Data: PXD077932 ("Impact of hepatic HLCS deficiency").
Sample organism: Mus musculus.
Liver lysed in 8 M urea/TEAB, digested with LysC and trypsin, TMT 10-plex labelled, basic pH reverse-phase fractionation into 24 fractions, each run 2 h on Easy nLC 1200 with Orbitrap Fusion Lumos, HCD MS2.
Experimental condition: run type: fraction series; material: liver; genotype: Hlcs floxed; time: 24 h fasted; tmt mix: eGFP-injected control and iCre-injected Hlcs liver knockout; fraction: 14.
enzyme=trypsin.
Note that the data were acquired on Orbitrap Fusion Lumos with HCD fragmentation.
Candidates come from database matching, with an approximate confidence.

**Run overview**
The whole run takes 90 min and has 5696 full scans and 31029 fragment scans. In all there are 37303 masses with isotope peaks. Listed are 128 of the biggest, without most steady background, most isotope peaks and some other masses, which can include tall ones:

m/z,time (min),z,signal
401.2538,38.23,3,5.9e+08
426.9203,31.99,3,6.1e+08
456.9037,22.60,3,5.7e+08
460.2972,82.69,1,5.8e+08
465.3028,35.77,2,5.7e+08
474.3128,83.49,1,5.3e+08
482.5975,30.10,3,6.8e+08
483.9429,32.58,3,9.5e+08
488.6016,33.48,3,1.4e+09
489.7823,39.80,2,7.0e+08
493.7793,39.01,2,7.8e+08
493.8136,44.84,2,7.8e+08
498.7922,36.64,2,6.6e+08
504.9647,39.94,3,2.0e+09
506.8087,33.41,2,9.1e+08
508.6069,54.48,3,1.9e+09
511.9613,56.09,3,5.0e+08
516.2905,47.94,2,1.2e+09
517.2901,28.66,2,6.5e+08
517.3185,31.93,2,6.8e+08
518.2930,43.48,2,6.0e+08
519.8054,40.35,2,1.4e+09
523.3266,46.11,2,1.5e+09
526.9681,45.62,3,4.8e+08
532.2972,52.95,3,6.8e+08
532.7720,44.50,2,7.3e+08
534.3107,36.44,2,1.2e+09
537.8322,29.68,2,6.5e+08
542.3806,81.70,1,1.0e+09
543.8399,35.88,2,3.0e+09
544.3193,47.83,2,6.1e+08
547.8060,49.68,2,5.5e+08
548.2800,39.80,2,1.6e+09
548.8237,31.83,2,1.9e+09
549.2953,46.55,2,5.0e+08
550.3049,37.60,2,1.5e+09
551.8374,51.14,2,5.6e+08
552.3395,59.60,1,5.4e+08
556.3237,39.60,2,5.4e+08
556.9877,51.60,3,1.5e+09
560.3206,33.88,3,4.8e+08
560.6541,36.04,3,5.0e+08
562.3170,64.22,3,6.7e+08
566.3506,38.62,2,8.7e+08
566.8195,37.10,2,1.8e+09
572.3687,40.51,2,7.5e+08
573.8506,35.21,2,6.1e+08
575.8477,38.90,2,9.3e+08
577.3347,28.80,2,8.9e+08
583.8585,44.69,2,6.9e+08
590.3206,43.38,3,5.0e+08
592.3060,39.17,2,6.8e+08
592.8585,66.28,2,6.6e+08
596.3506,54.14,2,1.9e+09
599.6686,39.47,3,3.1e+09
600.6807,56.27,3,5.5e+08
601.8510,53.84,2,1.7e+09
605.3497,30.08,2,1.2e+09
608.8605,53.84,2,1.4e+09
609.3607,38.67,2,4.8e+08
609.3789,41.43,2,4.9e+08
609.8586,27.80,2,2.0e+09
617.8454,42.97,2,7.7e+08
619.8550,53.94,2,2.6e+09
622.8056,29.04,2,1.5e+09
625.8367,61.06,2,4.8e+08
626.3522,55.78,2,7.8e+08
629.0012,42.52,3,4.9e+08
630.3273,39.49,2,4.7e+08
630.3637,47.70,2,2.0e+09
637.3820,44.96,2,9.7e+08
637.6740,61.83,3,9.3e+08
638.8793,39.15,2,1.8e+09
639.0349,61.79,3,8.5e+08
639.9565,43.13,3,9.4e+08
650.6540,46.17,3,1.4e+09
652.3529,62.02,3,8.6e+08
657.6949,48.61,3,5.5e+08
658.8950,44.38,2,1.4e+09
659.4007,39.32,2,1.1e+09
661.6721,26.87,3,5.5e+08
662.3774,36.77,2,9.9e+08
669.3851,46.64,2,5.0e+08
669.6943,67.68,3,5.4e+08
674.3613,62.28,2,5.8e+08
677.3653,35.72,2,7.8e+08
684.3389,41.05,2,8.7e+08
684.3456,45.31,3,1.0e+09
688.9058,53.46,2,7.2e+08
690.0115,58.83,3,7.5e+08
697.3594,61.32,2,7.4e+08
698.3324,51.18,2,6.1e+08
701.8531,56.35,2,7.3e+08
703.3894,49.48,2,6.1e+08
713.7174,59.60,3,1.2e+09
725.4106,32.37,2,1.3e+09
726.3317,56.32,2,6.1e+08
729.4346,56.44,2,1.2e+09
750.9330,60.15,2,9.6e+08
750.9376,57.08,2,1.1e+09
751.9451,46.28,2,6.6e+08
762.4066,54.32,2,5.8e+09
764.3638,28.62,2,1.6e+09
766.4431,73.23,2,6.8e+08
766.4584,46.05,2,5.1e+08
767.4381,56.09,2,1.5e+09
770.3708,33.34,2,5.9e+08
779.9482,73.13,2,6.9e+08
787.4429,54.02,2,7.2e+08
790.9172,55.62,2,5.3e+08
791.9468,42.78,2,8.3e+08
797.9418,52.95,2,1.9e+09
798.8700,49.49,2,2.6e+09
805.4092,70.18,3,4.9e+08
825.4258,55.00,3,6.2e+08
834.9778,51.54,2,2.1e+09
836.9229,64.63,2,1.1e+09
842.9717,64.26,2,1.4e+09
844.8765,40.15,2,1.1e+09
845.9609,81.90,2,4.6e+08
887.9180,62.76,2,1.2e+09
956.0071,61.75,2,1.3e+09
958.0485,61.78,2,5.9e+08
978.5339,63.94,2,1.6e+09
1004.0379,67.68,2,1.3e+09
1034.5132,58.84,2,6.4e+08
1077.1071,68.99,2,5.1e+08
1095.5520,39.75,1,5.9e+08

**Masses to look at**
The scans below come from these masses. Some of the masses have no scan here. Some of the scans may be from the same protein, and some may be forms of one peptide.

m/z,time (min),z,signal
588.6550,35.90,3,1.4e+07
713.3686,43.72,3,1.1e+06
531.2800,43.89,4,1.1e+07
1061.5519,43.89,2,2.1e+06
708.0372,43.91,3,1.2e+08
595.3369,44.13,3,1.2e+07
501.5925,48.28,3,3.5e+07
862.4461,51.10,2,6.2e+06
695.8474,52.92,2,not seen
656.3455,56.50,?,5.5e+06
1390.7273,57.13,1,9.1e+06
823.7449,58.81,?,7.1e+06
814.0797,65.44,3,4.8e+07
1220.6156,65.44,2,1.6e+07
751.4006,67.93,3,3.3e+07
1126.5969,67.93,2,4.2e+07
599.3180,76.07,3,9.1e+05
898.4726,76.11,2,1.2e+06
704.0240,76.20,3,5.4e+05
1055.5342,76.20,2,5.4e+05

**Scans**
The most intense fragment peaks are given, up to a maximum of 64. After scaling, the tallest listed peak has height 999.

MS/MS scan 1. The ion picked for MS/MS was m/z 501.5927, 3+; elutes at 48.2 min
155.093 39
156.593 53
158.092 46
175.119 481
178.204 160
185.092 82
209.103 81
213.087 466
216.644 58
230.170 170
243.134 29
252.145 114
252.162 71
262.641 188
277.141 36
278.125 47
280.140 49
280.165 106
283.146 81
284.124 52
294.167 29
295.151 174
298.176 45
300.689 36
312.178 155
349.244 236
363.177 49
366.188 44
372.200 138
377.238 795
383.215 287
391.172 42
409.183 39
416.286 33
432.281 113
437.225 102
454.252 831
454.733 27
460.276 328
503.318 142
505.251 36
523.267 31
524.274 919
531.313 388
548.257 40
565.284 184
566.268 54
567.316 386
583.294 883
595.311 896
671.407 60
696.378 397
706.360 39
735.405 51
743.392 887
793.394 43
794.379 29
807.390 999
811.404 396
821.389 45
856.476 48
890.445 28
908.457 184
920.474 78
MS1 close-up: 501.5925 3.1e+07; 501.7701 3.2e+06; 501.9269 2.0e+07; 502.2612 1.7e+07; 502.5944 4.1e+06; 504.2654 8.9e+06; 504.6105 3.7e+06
First choice: (+229.16)-FM(+15.99)APDIEAAHR 99%
From: Histidine ammonia-lyase (Hal, P35492)
Annotated peaks: y2(2+) = 156.59 | y1-NH3 = 158.09 | y1 = 175.12 | int(PD-CO) = 185.09 | int(AH) = 209.10 | int(PD) = 213.09 | cleaved tag = 230.17 | int(IE) = 243.13 | int(AAH) = 280.14 | y5-H2O(2+) = 283.15 | int(APD) = 284.12 | y2-H2O = 294.17 | y2-NH3 = 295.15 | y2 = 312.18 | a1 = 349.24 | y3-NH3 = 366.19 | b1 = 377.24 | y3 = 383.22 | int(EAAH) = 409.18 | y4-NH3 = 437.23 | y4 = 454.25 | y8(2+) = 454.73 | b2-CH4SO = 460.28 | b2 = 524.27 | b3-CH4SO = 531.31 | y5-H2O = 565.28 | y5-NH3 = 566.27 | a3 = 567.32 | y5 = 583.29 | b3 = 595.31 | y6 = 696.38 | b5-CH4SO = 743.39 | y7-H2O = 793.39 | y7-NH3 = 794.38 | b5 = 807.39 | y7 = 811.40 | b6-CH4SO = 856.48 | y8-H2O = 890.45 | y8 = 908.46 | b6 = 920.47

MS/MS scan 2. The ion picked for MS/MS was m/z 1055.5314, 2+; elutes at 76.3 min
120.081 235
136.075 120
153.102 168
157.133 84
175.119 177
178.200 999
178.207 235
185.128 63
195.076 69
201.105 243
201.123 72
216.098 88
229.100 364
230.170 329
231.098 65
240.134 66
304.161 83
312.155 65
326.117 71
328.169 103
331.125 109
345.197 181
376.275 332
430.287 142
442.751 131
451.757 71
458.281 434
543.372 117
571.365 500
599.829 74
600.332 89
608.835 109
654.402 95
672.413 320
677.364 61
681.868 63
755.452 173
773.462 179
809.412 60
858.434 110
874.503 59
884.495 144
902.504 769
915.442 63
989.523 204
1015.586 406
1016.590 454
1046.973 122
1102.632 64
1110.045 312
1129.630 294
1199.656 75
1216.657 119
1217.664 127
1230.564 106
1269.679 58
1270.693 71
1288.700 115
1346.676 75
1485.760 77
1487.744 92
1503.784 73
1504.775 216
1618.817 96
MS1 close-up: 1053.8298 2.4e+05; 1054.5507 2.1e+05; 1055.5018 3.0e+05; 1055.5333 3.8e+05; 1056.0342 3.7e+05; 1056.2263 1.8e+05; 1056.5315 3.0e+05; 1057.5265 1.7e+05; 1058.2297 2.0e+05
First choice: (+229.16)-DIITTELNSATDNPMVF 99%
From: Histidine ammonia-lyase (Hal, P35492)
Annotated peaks: imm F = 120.08 | cleaved tag = 230.17 | int(PMV) = 328.17 | int(TDN) = 331.13 | b1 = 345.20 | a2 = 430.29 | b2 = 458.28 | a3 = 543.37 | b3 = 571.37 | b4-H2O = 654.40 | b4 = 672.41 | b5-H2O = 755.45 | b5 = 773.46 | a6 = 874.50 | b6-H2O = 884.50 | b6 = 902.50 | b7 = 1015.59 | b7 isotope = 1016.59 | b8 = 1129.63 | b9 = 1216.66 | b9 isotope = 1217.66 | b10-H2O = 1269.68 | b10-H2O isotope = 1270.69 | b12-H2O = 1485.76 | b12 = 1503.78

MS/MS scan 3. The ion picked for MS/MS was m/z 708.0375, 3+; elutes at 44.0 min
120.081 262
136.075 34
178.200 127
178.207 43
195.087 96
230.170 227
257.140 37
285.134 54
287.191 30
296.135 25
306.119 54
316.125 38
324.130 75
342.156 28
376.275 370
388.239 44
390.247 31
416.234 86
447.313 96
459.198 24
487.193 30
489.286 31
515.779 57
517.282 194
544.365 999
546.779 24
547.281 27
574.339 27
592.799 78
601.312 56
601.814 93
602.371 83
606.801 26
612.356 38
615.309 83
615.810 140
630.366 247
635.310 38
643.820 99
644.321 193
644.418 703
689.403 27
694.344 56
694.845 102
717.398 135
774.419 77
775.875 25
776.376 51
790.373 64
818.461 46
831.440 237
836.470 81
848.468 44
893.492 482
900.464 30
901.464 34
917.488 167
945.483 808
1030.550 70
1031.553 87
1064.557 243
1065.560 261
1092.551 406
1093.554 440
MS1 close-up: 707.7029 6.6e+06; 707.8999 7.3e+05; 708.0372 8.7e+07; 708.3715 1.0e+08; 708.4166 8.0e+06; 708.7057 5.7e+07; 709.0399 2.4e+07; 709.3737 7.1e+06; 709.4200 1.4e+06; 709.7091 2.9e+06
First choice: (+229.16)-GETISGGNFHGEYPAK(+229.16) 99%
From: Histidine ammonia-lyase (Hal, P35492)
Annotated peaks: imm F = 120.08 | imm Y = 136.08 | int(HG) = 195.09 | cleaved tag = 230.17 | int(FH-CO) = 257.14 | int(FH) = 285.13 | b1 = 287.19 | int(HGE-H2O) = 306.12 | int(SGGN) = 316.13 | int(HGE) = 324.13 | int(FHG) = 342.16 | y1 = 376.28 | a2 = 388.24 | b2 = 416.23 | y2 = 447.31 | int(HGEY) = 487.19 | a3 = 489.29 | y7(2+) = 515.78 | b3 = 517.28 | y3 = 544.37 | a4 = 602.37 | b10-NH3(2+) = 606.80 | b4-H2O = 612.36 | b10(2+) = 615.31 | b4 = 630.37 | b11-NH3(2+) = 635.31 | b11(2+) = 643.82 | a5 = 689.40 | y11-NH3(2+) = 694.85 | b5 = 717.40 | b6 = 774.42 | y5-H2O = 818.46 | b7 = 831.44 | y5 = 836.47 | y6 = 893.49 | a8 = 917.49 | b8 = 945.48 | y7 = 1030.55 | y7 isotope = 1031.55 | a9 = 1064.56 | a9 isotope = 1065.56 | b9 = 1092.55 | b9 isotope = 1093.55

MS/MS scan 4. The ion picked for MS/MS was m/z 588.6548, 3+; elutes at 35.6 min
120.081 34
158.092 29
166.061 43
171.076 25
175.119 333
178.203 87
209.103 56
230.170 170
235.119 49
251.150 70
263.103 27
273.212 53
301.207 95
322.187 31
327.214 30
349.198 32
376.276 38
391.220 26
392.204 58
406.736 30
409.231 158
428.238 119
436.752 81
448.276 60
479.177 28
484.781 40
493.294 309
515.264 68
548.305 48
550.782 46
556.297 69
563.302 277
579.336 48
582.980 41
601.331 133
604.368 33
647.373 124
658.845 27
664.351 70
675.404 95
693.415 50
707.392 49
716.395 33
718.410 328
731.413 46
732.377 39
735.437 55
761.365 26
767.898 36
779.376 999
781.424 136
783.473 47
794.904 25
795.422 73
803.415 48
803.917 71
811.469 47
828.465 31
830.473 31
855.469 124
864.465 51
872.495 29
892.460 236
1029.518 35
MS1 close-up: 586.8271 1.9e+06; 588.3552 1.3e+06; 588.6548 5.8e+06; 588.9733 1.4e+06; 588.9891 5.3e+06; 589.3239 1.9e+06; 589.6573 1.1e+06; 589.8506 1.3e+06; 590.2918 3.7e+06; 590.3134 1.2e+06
First choice: (+229.16)-AFDTDIHAVRPHR 99%
From: Histidine ammonia-lyase (Hal, P35492)
Annotated peaks: imm F = 120.08 | y1-NH3 = 158.09 | y1 = 175.12 | int(HA) = 209.10 | cleaved tag = 230.17 | int(PH) = 235.12 | int(IH) = 251.15 | int(FD) = 263.10 | a1 = 273.21 | b1 = 301.21 | int(IHA) = 322.19 | int(AVR) = 327.21 | y3-H2O = 391.22 | y3-NH3 = 392.20 | y3 = 409.23 | y7-NH3(2+) = 428.24 | y7(2+) = 436.75 | b2 = 448.28 | int(FDTD) = 479.18 | y8-NH3(2+) = 484.78 | y8(2+) = 493.29 | b7(2+) = 515.26 | y4-NH3 = 548.31 | b8(2+) = 550.78 | b3 = 563.30 | prec-NH3(3+) = 582.98 | y10(2+) = 601.33 | y5-NH3 = 647.37 | y11(2+) = 658.85 | b4 = 664.35 | y6-NH3 = 718.41 | y12(2+) = 732.38 | y6 = 735.44 | b5-H2O = 761.37 | b5 = 779.38 | b12(2+) = 795.42 | y7-NH3 = 855.47 | a6 = 864.47 | y7 = 872.50 | b6 = 892.46 | b7 = 1029.52

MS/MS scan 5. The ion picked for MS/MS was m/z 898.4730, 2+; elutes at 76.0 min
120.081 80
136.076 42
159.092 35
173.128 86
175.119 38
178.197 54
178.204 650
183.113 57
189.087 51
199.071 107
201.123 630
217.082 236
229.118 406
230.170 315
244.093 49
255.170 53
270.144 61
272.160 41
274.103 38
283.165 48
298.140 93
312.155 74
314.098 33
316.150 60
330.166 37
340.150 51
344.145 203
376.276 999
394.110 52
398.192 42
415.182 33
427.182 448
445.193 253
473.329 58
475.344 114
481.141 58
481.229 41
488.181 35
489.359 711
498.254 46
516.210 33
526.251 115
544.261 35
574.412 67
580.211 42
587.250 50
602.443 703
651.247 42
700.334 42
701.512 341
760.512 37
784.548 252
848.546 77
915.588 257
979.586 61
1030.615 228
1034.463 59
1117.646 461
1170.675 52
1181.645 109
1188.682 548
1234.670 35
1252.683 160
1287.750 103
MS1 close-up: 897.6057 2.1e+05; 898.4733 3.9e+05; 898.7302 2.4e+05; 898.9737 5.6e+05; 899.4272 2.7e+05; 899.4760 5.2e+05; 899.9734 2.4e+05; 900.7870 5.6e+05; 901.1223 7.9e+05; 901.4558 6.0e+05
First choice: DLDTVASDMM(+15.99)VLLK(+229.16) 95%
From: Retinoid-inducible serine carboxypeptidase (Scpep1, Q920A5)
Annotated peaks: int(DT-CO) = 189.09 | int(DT-H2O) = 199.07 | a2 = 201.12 | int(DT) = 217.08 | b2 = 229.12 | cleaved tag = 230.17 | int(TVA) = 272.16 | int(ASD) = 274.10 | int(LDT-H2O) = 312.16 | a3 = 316.15 | int(LDT) = 330.17 | b3 = 344.15 | y1 = 376.28 | int(DMM(+15.99)) = 394.11 | b4-H2O = 427.18 | b4 = 445.19 | int(SDMM(+15.99)) = 481.14 | y2 = 489.36 | b5-H2O = 526.25 | b5 = 544.26 | y3 = 602.44 | y4 = 701.51 | y5-CH4SO = 784.55 | y5 = 848.55 | y6-CH4SO = 915.59 | y6 = 979.59 | y7-CH4SO = 1030.62 | y8-CH4SO = 1117.65 | y8 = 1181.65 | y9-CH4SO = 1188.68 | y9-H2O = 1234.67 | y9 = 1252.68 | y10-CH4SO = 1287.75

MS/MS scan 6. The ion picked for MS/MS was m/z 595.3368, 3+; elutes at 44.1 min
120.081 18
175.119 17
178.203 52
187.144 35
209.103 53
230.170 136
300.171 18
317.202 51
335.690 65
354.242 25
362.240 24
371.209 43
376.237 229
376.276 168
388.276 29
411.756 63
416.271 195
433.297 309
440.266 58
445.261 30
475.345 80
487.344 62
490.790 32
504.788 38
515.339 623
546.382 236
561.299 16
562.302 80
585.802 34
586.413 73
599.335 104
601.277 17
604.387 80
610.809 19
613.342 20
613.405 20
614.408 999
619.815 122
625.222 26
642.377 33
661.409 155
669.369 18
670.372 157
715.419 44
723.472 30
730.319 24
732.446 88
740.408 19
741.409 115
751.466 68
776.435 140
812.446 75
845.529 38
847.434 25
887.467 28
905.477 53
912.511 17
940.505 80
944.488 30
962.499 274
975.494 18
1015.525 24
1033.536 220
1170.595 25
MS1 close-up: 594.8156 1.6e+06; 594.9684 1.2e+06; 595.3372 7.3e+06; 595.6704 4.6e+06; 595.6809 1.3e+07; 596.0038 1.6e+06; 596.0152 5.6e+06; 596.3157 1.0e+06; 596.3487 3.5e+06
First choice: (+229.16)-SVVVHAGEDDLGK(+229.16) 99%
From: Extracellular superoxide dismutase [Cu-Zn] (Sod3, O09164)
Annotated peaks: int(HA) = 209.10 | cleaved tag = 230.17 | b1 = 317.20 | b5(2+) = 376.24 | y1 = 376.28 | a2 = 388.28 | b6(2+) = 411.76 | b2 = 416.27 | y2 = 433.30 | b7(2+) = 440.27 | a3 = 487.34 | b8(2+) = 504.79 | b3 = 515.34 | y3 = 546.38 | b9(2+) = 562.30 | y9(2+) = 585.80 | a4 = 586.41 | b10-H2O(2+) = 610.81 | b4 = 614.41 | b10(2+) = 619.82 | y4 = 661.41 | a5 = 723.47 | b5 = 751.47 | y5 = 776.44 | y6-H2O = 887.47 | y6 = 905.48 | y7-H2O = 944.49 | y7 = 962.50 | y8-H2O = 1015.53 | y8 = 1033.54 | y9 = 1170.60

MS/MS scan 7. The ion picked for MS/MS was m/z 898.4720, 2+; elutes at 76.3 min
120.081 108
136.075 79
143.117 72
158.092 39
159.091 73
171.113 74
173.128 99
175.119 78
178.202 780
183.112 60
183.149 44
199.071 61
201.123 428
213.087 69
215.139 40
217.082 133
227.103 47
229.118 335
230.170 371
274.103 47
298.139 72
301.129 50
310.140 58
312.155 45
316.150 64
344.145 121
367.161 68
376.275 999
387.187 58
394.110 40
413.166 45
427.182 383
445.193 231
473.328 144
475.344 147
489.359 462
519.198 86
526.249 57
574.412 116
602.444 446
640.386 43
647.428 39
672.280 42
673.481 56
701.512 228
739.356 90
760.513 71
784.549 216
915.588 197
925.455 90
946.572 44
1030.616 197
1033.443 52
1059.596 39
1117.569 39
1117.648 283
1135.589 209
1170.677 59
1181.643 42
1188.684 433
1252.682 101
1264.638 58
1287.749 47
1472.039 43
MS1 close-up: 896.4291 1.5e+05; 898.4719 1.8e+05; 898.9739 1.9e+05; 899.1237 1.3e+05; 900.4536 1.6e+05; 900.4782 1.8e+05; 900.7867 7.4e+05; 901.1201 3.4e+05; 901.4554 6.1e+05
Same precursor as scan 5 and at about the same time. A modification may sit on another residue here, which would move the fragments between the two sites. The peaks in common include scan 5's b3, b4, y1, y2, y3, y4, y8 and y9.
First choice: DLDTVASDM(+15.99)MVLLK(+229.16) 55% / DLDTVASDMM(+15.99)VLLK(+229.16) 45%
From: Retinoid-inducible serine carboxypeptidase (Scpep1, Q920A5)
Annotated peaks, assuming the first: int(VA-CO) = 143.12 | int(VA) = 171.11 | int(DT-H2O) = 199.07 | a2 = 201.12 | int(DT) = 217.08 | b2 = 229.12 | cleaved tag = 230.17 | int(ASD) = 274.10 | a3 = 316.15 | b3 = 344.15 | y1 = 376.28 | int(DTVA) = 387.19 | int(DM(+15.99)M) = 394.11 | b4-H2O = 427.18 | b4 = 445.19 | y2 = 489.36 | b5-H2O = 526.25 | y3 = 602.44 | y4 = 701.51 | y6-CH4SO = 915.59 | y7-CH4SO = 1030.62 | y8-CH4SO = 1117.65 | y8 = 1181.64 | y9-CH4SO = 1188.68 | y9 = 1252.68 | y10-CH4SO = 1287.75

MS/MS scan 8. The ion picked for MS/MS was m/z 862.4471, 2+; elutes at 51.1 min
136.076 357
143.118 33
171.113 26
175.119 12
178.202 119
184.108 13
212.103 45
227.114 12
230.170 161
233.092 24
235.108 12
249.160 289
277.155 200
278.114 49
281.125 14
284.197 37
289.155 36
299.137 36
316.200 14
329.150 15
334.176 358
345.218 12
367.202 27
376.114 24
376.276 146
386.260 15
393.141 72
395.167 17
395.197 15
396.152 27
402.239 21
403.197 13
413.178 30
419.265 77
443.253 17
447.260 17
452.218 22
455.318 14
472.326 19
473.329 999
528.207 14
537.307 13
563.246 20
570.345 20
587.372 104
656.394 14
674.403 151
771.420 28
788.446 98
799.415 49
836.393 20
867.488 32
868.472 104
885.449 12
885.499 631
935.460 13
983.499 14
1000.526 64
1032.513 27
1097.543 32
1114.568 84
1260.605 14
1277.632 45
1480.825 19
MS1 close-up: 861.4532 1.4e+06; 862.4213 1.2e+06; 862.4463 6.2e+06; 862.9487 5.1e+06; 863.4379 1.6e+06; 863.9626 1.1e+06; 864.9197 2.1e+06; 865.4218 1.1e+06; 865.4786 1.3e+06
First choice: YLGLYNDPNSNPK(+229.16) 99%
From: Electrogenic aspartate/glutamate antiporter SLC25A12, mitochondrial (Slc25a12, Q8BH59)
Annotated peaks: imm Y = 136.08 | int(LG-CO) = 143.12 | int(LG) = 171.11 | int(PN-CO) = 184.11 | int(PN) = 212.10 | cleaved tag = 230.17 | a2 = 249.16 | b2 = 277.16 | int(YN) = 278.11 | int(PNS-H2O) = 281.13 | int(LGL) = 284.20 | int(PNS) = 299.14 | b3 = 334.18 | y1 = 376.28 | int(YND) = 393.14 | int(PNSN) = 413.18 | a4 = 419.27 | y6(2+) = 443.25 | b4 = 447.26 | y2-H2O = 455.32 | y2 = 473.33 | y3-NH3 = 570.35 | y3 = 587.37 | y4-H2O = 656.39 | y4 = 674.40 | y5-NH3 = 771.42 | y5 = 788.45 | y6-H2O = 867.49 | y6-NH3 = 868.47 | y6 = 885.50 | y7-NH3 = 983.50 | y7 = 1000.53 | y8-NH3 = 1097.54 | y8 = 1114.57 | y9-NH3 = 1260.61 | y9 = 1277.63

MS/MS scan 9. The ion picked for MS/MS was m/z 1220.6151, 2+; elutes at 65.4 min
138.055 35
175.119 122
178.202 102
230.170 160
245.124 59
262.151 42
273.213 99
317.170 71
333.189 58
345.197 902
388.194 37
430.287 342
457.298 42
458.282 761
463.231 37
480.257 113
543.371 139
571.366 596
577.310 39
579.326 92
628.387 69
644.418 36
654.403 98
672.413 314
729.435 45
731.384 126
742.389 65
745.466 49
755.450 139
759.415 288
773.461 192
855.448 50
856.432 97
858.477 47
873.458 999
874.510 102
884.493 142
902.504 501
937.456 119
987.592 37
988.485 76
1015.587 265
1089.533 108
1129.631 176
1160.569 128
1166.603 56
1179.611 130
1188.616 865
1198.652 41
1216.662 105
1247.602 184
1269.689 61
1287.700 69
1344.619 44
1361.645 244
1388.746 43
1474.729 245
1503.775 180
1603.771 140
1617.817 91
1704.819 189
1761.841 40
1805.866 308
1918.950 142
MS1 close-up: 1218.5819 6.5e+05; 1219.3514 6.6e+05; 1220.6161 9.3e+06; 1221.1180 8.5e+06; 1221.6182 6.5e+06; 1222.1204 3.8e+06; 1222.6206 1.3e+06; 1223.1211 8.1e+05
Relative to scan 2, the neutral mass is about 330.17 Da heavier. Shared peaks include that scan's b3, b4, b5, b6, b7, b8, b9 and b12.
First choice: (+229.16)-DIITTELNSATDNPM(+15.99)VFASR 99%
From: Histidine ammonia-lyase (Hal, P35492)
Annotated peaks: y1 = 175.12 | cleaved tag = 230.17 | y2-NH3 = 245.12 | y2 = 262.15 | y3 = 333.19 | b1 = 345.20 | a2 = 430.29 | b2 = 458.28 | y4-NH3 = 463.23 | y4 = 480.26 | a3 = 543.37 | b3 = 571.37 | y5 = 579.33 | a4 = 644.42 | b4-H2O = 654.40 | b4 = 672.41 | a5 = 745.47 | b5-H2O = 755.45 | y7-CH4SO = 759.42 | b5 = 773.46 | y8-CH4SO = 873.46 | a6 = 874.51 | b6-H2O = 884.49 | b6 = 902.50 | y8 = 937.46 | a7 = 987.59 | y9-CH4SO = 988.49 | b7 = 1015.59 | y10-CH4SO = 1089.53 | b8 = 1129.63 | y11-CH4SO = 1160.57 | prec-CH4SO(2+) = 1188.62 | b9-H2O = 1198.65 | b9 = 1216.66 | y12-CH4SO = 1247.60 | b10-H2O = 1269.69 | b10 = 1287.70 | y13-CH4SO = 1361.65 | b11 = 1388.75 | y14-CH4SO = 1474.73 | b12 = 1503.78 | y15-CH4SO = 1603.77 | b13 = 1617.82 | y16-CH4SO = 1704.82 | y17-CH4SO = 1805.87 | y18-CH4SO = 1918.95

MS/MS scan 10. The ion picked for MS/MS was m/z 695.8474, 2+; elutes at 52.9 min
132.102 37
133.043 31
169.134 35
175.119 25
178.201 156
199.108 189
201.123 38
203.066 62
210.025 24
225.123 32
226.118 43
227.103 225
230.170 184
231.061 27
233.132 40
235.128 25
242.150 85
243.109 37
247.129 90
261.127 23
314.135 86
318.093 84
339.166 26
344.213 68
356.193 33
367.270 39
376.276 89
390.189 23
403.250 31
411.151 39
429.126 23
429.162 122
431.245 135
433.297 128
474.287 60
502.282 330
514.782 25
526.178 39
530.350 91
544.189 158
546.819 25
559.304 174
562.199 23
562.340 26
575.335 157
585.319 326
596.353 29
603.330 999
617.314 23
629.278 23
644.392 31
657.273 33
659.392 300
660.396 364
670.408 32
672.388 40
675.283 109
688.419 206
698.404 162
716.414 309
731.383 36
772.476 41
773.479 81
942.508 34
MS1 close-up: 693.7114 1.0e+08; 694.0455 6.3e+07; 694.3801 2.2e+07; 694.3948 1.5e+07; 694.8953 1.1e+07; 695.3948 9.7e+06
First choice: (+229.16)-NSATIPESDDL 99%
From: Histidine ammonia-lyase (Hal, P35492)
Annotated peaks: y1 = 132.10 | int(PE-CO) = 199.11 | int(SD) = 203.07 | int(PE) = 227.10 | cleaved tag = 230.17 | int(DD) = 231.06 | y2 = 247.13 | int(PES) = 314.14 | int(SDD) = 318.09 | b1 = 344.21 | a2 = 403.25 | int(PESD) = 429.16 | b2 = 431.25 | a3 = 474.29 | b3 = 502.28 | int(PESDD) = 544.19 | a4 = 575.34 | b4-H2O = 585.32 | b4 = 603.33 | y6-H2O = 657.27 | y6 = 675.28 | a5 = 688.42 | b5-H2O = 698.40 | b5 = 716.41 | b7 = 942.51

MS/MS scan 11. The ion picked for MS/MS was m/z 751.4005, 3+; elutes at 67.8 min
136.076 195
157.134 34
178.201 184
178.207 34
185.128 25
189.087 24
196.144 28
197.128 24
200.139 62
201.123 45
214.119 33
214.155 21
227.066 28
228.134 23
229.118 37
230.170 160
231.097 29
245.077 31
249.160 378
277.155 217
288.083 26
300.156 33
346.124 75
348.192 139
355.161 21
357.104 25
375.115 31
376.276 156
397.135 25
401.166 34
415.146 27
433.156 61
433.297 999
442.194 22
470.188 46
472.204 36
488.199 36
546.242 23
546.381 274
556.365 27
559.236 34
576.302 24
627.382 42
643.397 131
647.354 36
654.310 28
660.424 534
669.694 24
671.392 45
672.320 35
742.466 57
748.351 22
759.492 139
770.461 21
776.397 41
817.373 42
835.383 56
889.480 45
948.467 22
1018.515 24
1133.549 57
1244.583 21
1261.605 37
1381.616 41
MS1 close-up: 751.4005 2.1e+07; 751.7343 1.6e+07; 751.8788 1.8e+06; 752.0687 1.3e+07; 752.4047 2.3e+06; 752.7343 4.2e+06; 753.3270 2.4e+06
First choice: YIALDGDSLSTEDLVNLGK(+229.16) 99%
From: Histidine ammonia-lyase (Hal, P35492)
Annotated peaks: imm Y = 136.08 | int(IA-CO) = 157.13 | int(IA) = 185.13 | int(ST) = 189.09 | int(NL-CO) = 200.14 | int(SL) = 201.12 | int(VN) = 214.12 | int(ED-H2O) = 227.07 | int(NL) = 228.13 | int(LD) = 229.12 | cleaved tag = 230.17 | int(TE) = 231.10 | int(ED) = 245.08 | a2 = 249.16 | b2 = 277.16 | int(DGD) = 288.08 | int(ALD) = 300.16 | int(TED) = 346.12 | b3 = 348.19 | int(DGDS) = 375.12 | y1 = 376.28 | int(LDGD) = 401.17 | int(STED) = 433.16 | y2 = 433.30 | y3 = 546.38 | b5 = 576.30 | y4-NH3 = 643.40 | y4 = 660.42 | y5-NH3 = 742.47 | b7 = 748.35 | y5 = 759.49 | b8-H2O = 817.37 | b8 = 835.38 | b9 = 948.47

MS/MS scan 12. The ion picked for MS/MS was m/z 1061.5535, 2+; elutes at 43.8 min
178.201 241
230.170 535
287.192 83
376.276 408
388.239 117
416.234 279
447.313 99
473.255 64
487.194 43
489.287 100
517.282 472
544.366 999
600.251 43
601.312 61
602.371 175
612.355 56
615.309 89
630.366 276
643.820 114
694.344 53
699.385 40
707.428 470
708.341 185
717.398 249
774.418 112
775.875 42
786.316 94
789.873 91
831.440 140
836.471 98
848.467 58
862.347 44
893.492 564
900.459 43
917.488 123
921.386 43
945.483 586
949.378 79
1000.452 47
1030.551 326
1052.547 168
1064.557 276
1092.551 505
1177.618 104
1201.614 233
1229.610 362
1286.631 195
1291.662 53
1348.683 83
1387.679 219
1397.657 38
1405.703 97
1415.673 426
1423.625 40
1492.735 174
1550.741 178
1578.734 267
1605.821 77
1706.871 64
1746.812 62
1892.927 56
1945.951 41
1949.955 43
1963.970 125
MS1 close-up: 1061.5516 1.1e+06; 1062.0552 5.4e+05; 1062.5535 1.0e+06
Same neutral mass as scan 3, at another charge and at about the same time. Recurring here: scan 3's b10(2+), b11(2+), y1, y2, y3, y5, y6 and y7.
First choice: (+229.16)-GETISGGNFHGEYPAK(+229.16) 99%
From: Histidine ammonia-lyase (Hal, P35492)
Annotated peaks: cleaved tag = 230.17 | b1 = 287.19 | y1 = 376.28 | a2 = 388.24 | b2 = 416.23 | y2 = 447.31 | int(HGEY) = 487.19 | a3 = 489.29 | b3 = 517.28 | y3 = 544.37 | a4 = 602.37 | b4-H2O = 612.36 | b10(2+) = 615.31 | b4 = 630.37 | b11(2+) = 643.82 | y11-H2O(2+) = 694.34 | b5-H2O = 699.39 | y4 = 707.43 | b12(2+) = 708.34 | b5 = 717.40 | b6 = 774.42 | b13(2+) = 789.87 | b7 = 831.44 | y5 = 836.47 | y6 = 893.49 | a8 = 917.49 | b8 = 945.48 | y7 = 1030.55 | prec-H2O(2+) = 1052.55 | a9 = 1064.56 | b9 = 1092.55 | y8 = 1177.62 | a10 = 1201.61 | b10 = 1229.61 | b11 = 1286.63 | y9 = 1291.66 | y10 = 1348.68 | a12 = 1387.68 | b12-H2O = 1397.66 | y11 = 1405.70 | b12 = 1415.67 | y12 = 1492.74 | a13 = 1550.74 | b13 = 1578.73 | y13 = 1605.82 | y14 = 1706.87 | b15 = 1746.81

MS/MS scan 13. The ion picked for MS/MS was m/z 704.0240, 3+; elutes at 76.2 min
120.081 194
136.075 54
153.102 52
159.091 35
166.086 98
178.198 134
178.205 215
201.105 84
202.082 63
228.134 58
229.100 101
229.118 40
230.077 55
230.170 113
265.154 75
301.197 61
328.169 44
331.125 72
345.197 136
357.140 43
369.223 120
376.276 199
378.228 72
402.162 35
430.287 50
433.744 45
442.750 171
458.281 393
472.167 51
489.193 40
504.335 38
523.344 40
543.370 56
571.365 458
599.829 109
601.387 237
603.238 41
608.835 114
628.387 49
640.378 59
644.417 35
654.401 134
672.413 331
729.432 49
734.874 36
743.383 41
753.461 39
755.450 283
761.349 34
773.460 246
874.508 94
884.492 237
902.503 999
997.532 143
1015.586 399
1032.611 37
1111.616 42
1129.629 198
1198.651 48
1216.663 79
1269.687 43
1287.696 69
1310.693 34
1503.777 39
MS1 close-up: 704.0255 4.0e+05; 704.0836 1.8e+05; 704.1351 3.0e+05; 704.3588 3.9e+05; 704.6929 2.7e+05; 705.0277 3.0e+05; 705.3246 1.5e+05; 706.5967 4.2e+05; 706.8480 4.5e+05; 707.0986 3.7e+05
The same neutral mass as scan 2, in a different charge state and at about the same time. Recurring here: that scan's b3, b4, b5, b6, b7, b8, b9 and b12.
First choice: (+229.16)-DIITTELNSATDNPMVF 99%
From: Histidine ammonia-lyase (Hal, P35492)
Annotated peaks: imm F = 120.08 | y1 = 166.09 | int(PM-CO) = 201.11 | int(NS) = 202.08 | int(LN) = 228.13 | int(PM) = 229.10 | int(DN) = 230.08 | cleaved tag = 230.17 | y2 = 265.15 | int(PMV) = 328.17 | int(TDN) = 331.13 | b1 = 345.20 | int(ATDN) = 402.16 | a2 = 430.29 | b2 = 458.28 | a3 = 543.37 | b3 = 571.37 | a4 = 644.42 | b4-H2O = 654.40 | b4 = 672.41 | b5-H2O = 755.45 | b5 = 773.46 | a6 = 874.51 | b6-H2O = 884.49 | b6 = 902.50 | b7 = 1015.59 | b8-H2O = 1111.62 | b8 = 1129.63 | b9-H2O = 1198.65 | b9 = 1216.66 | b10-H2O = 1269.69 | b10 = 1287.70 | b12 = 1503.78

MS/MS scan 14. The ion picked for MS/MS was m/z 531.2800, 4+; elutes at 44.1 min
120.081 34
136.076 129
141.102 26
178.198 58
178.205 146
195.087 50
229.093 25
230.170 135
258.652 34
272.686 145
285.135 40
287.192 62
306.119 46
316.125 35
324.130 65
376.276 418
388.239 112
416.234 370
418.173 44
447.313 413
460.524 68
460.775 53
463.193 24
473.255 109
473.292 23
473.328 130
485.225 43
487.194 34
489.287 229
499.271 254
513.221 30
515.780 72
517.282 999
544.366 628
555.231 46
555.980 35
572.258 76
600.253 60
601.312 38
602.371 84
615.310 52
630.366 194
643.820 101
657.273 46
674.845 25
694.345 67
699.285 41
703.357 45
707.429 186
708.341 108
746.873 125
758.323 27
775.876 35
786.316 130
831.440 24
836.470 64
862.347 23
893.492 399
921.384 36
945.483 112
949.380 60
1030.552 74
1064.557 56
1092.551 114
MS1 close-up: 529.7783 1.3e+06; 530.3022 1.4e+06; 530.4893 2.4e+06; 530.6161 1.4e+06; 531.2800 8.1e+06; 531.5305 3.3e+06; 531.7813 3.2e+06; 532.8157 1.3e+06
Same neutral mass as scan 3, at another charge and at about the same time. Shared peaks include that scan's b11(2+), y1, y2, y3, y5, y6, y7 and y7(2+).
First choice: (+229.16)-GETISGGNFHGEYPAK(+229.16) 99%
From: Histidine ammonia-lyase (Hal, P35492)
Annotated peaks: imm F = 120.08 | imm Y = 136.08 | int(HG) = 195.09 | int(GGN) = 229.09 | cleaved tag = 230.17 | y3(2+) = 272.69 | int(FH) = 285.14 | b1 = 287.19 | int(HGE-H2O) = 306.12 | int(SGGN) = 316.13 | int(HGE) = 324.13 | y1 = 376.28 | a2 = 388.24 | b2 = 416.23 | y2 = 447.31 | int(HGEY) = 487.19 | a3 = 489.29 | b3-H2O = 499.27 | y7(2+) = 515.78 | b3 = 517.28 | y3 = 544.37 | a4 = 602.37 | b10(2+) = 615.31 | b4 = 630.37 | b11(2+) = 643.82 | y10(2+) = 674.85 | y11-H2O(2+) = 694.35 | y11(2+) = 703.36 | y4 = 707.43 | b12(2+) = 708.34 | y12(2+) = 746.87 | b7 = 831.44 | y5 = 836.47 | y6 = 893.49 | b8 = 945.48 | y7 = 1030.55 | a9 = 1064.56 | b9 = 1092.55

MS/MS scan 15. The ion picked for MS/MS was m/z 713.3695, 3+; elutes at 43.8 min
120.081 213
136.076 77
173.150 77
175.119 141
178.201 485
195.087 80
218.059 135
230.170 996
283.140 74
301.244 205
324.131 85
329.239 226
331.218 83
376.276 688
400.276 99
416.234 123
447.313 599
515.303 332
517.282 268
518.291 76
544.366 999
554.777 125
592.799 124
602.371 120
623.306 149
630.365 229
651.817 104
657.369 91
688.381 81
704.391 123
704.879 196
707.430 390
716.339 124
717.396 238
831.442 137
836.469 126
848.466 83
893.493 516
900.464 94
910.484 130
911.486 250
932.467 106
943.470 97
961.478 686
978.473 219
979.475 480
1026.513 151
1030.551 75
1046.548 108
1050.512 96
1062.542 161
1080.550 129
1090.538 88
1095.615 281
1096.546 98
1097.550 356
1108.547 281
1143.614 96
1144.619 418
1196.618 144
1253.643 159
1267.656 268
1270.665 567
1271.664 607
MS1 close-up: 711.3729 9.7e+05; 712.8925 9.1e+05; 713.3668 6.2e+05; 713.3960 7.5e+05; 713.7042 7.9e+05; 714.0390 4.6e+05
First choice: unassigned

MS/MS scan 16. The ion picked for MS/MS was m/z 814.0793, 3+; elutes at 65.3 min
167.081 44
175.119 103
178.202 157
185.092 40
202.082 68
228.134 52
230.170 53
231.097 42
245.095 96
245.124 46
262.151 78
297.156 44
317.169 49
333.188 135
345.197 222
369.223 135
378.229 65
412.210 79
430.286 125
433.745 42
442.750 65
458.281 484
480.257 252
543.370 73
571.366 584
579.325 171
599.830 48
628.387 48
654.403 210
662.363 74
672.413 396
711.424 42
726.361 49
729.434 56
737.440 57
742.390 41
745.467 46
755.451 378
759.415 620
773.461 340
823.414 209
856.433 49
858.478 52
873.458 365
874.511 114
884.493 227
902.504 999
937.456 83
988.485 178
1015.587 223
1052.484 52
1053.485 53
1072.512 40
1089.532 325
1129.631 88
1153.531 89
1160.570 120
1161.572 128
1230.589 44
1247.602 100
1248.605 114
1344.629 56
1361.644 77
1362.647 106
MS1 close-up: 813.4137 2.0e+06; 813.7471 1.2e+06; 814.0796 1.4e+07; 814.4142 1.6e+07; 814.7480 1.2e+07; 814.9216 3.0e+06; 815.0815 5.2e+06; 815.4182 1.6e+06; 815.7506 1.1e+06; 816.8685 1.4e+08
Same neutral mass as scan 9, at another charge and at about the same time. Recurring here: scan 9's b7, b8, y1, y2, y3, y4, y5 and y8.
First choice: (+229.16)-DIITTELNSATDNPM(+15.99)VFASR 99%
From: Histidine ammonia-lyase (Hal, P35492)
Annotated peaks: y1 = 175.12 | int(NS) = 202.08 | int(LN) = 228.13 | cleaved tag = 230.17 | int(TE) = 231.10 | int(PM(+15.99)) = 245.10 | y2-NH3 = 245.12 | y2 = 262.15 | y3 = 333.19 | b1 = 345.20 | y7(2+) = 412.21 | a2 = 430.29 | b2 = 458.28 | y4 = 480.26 | a3 = 543.37 | b3 = 571.37 | y5 = 579.33 | b4-H2O = 654.40 | y6-CH4SO = 662.36 | b4 = 672.41 | y6 = 726.36 | a5 = 745.47 | b5-H2O = 755.45 | y7-CH4SO = 759.42 | b5 = 773.46 | y7 = 823.41 | y8-CH4SO = 873.46 | a6 = 874.51 | b6-H2O = 884.49 | b6 = 902.50 | y8 = 937.46 | y9-CH4SO = 988.49 | b7 = 1015.59 | y9 = 1052.48 | y9 isotope = 1053.49 | y10-CH4SO = 1089.53 | b8 = 1129.63 | y10 = 1153.53 | y11-CH4SO = 1160.57 | y11-CH4SO isotope = 1161.57 | y12-CH4SO = 1247.60 | y12-CH4SO isotope = 1248.61 | y13-CH4SO = 1361.64 | y13-CH4SO isotope = 1362.65

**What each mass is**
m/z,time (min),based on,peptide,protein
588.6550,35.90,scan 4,(+229.16)-AFDTDIHAVRPHR,Hal
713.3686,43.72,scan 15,not assigned,-
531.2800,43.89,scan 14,(+229.16)-GETISGGNFHGEYPAK(+229.16),Hal
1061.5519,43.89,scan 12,(+229.16)-GETISGGNFHGEYPAK(+229.16),Hal
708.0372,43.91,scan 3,(+229.16)-GETISGGNFHGEYPAK(+229.16),Hal
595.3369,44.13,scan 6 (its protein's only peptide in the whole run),(+229.16)-SVVVHAGEDDLGK(+229.16),Sod3 (rests on one peptide)
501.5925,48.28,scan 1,(+229.16)-FM(+15.99)APDIEAAHR,Hal
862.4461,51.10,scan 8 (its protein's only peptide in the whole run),YLGLYNDPNSNPK(+229.16),Slc25a12 (rests on one peptide)
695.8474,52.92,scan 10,(+229.16)-NSATIPESDDL,Hal
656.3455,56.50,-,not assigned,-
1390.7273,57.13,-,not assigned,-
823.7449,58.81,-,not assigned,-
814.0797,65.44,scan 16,(+229.16)-DIITTELNSATDNPM(+15.99)VFASR,Hal
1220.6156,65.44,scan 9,(+229.16)-DIITTELNSATDNPM(+15.99)VFASR,Hal
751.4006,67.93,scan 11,YIALDGDSLSTEDLVNLGK(+229.16),Hal
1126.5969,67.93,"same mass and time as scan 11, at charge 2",YIALDGDSLSTEDLVNLGK(+229.16),Hal
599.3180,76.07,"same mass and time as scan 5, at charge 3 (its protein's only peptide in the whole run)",DLDTVASDMM(+15.99)VLLK(+229.16),Scpep1 (rests on one peptide)
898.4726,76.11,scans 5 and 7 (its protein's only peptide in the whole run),DLDTVASDMM(+15.99)VLLK(+229.16),Scpep1 (rests on one peptide)
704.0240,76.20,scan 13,(+229.16)-DIITTELNSATDNPMVF,Hal
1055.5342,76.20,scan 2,(+229.16)-DIITTELNSATDNPMVF,Hal

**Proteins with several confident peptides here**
- Scans 1, 2, 3, 4, 9, 10, 11, 12, 13, 14 and 16: 7 peptides of Histidine ammonia-lyase (Hal, P35492). These scans cover residues 113-131, 347-359, 416-451, 595-605 and 647-657 of its 657 residues.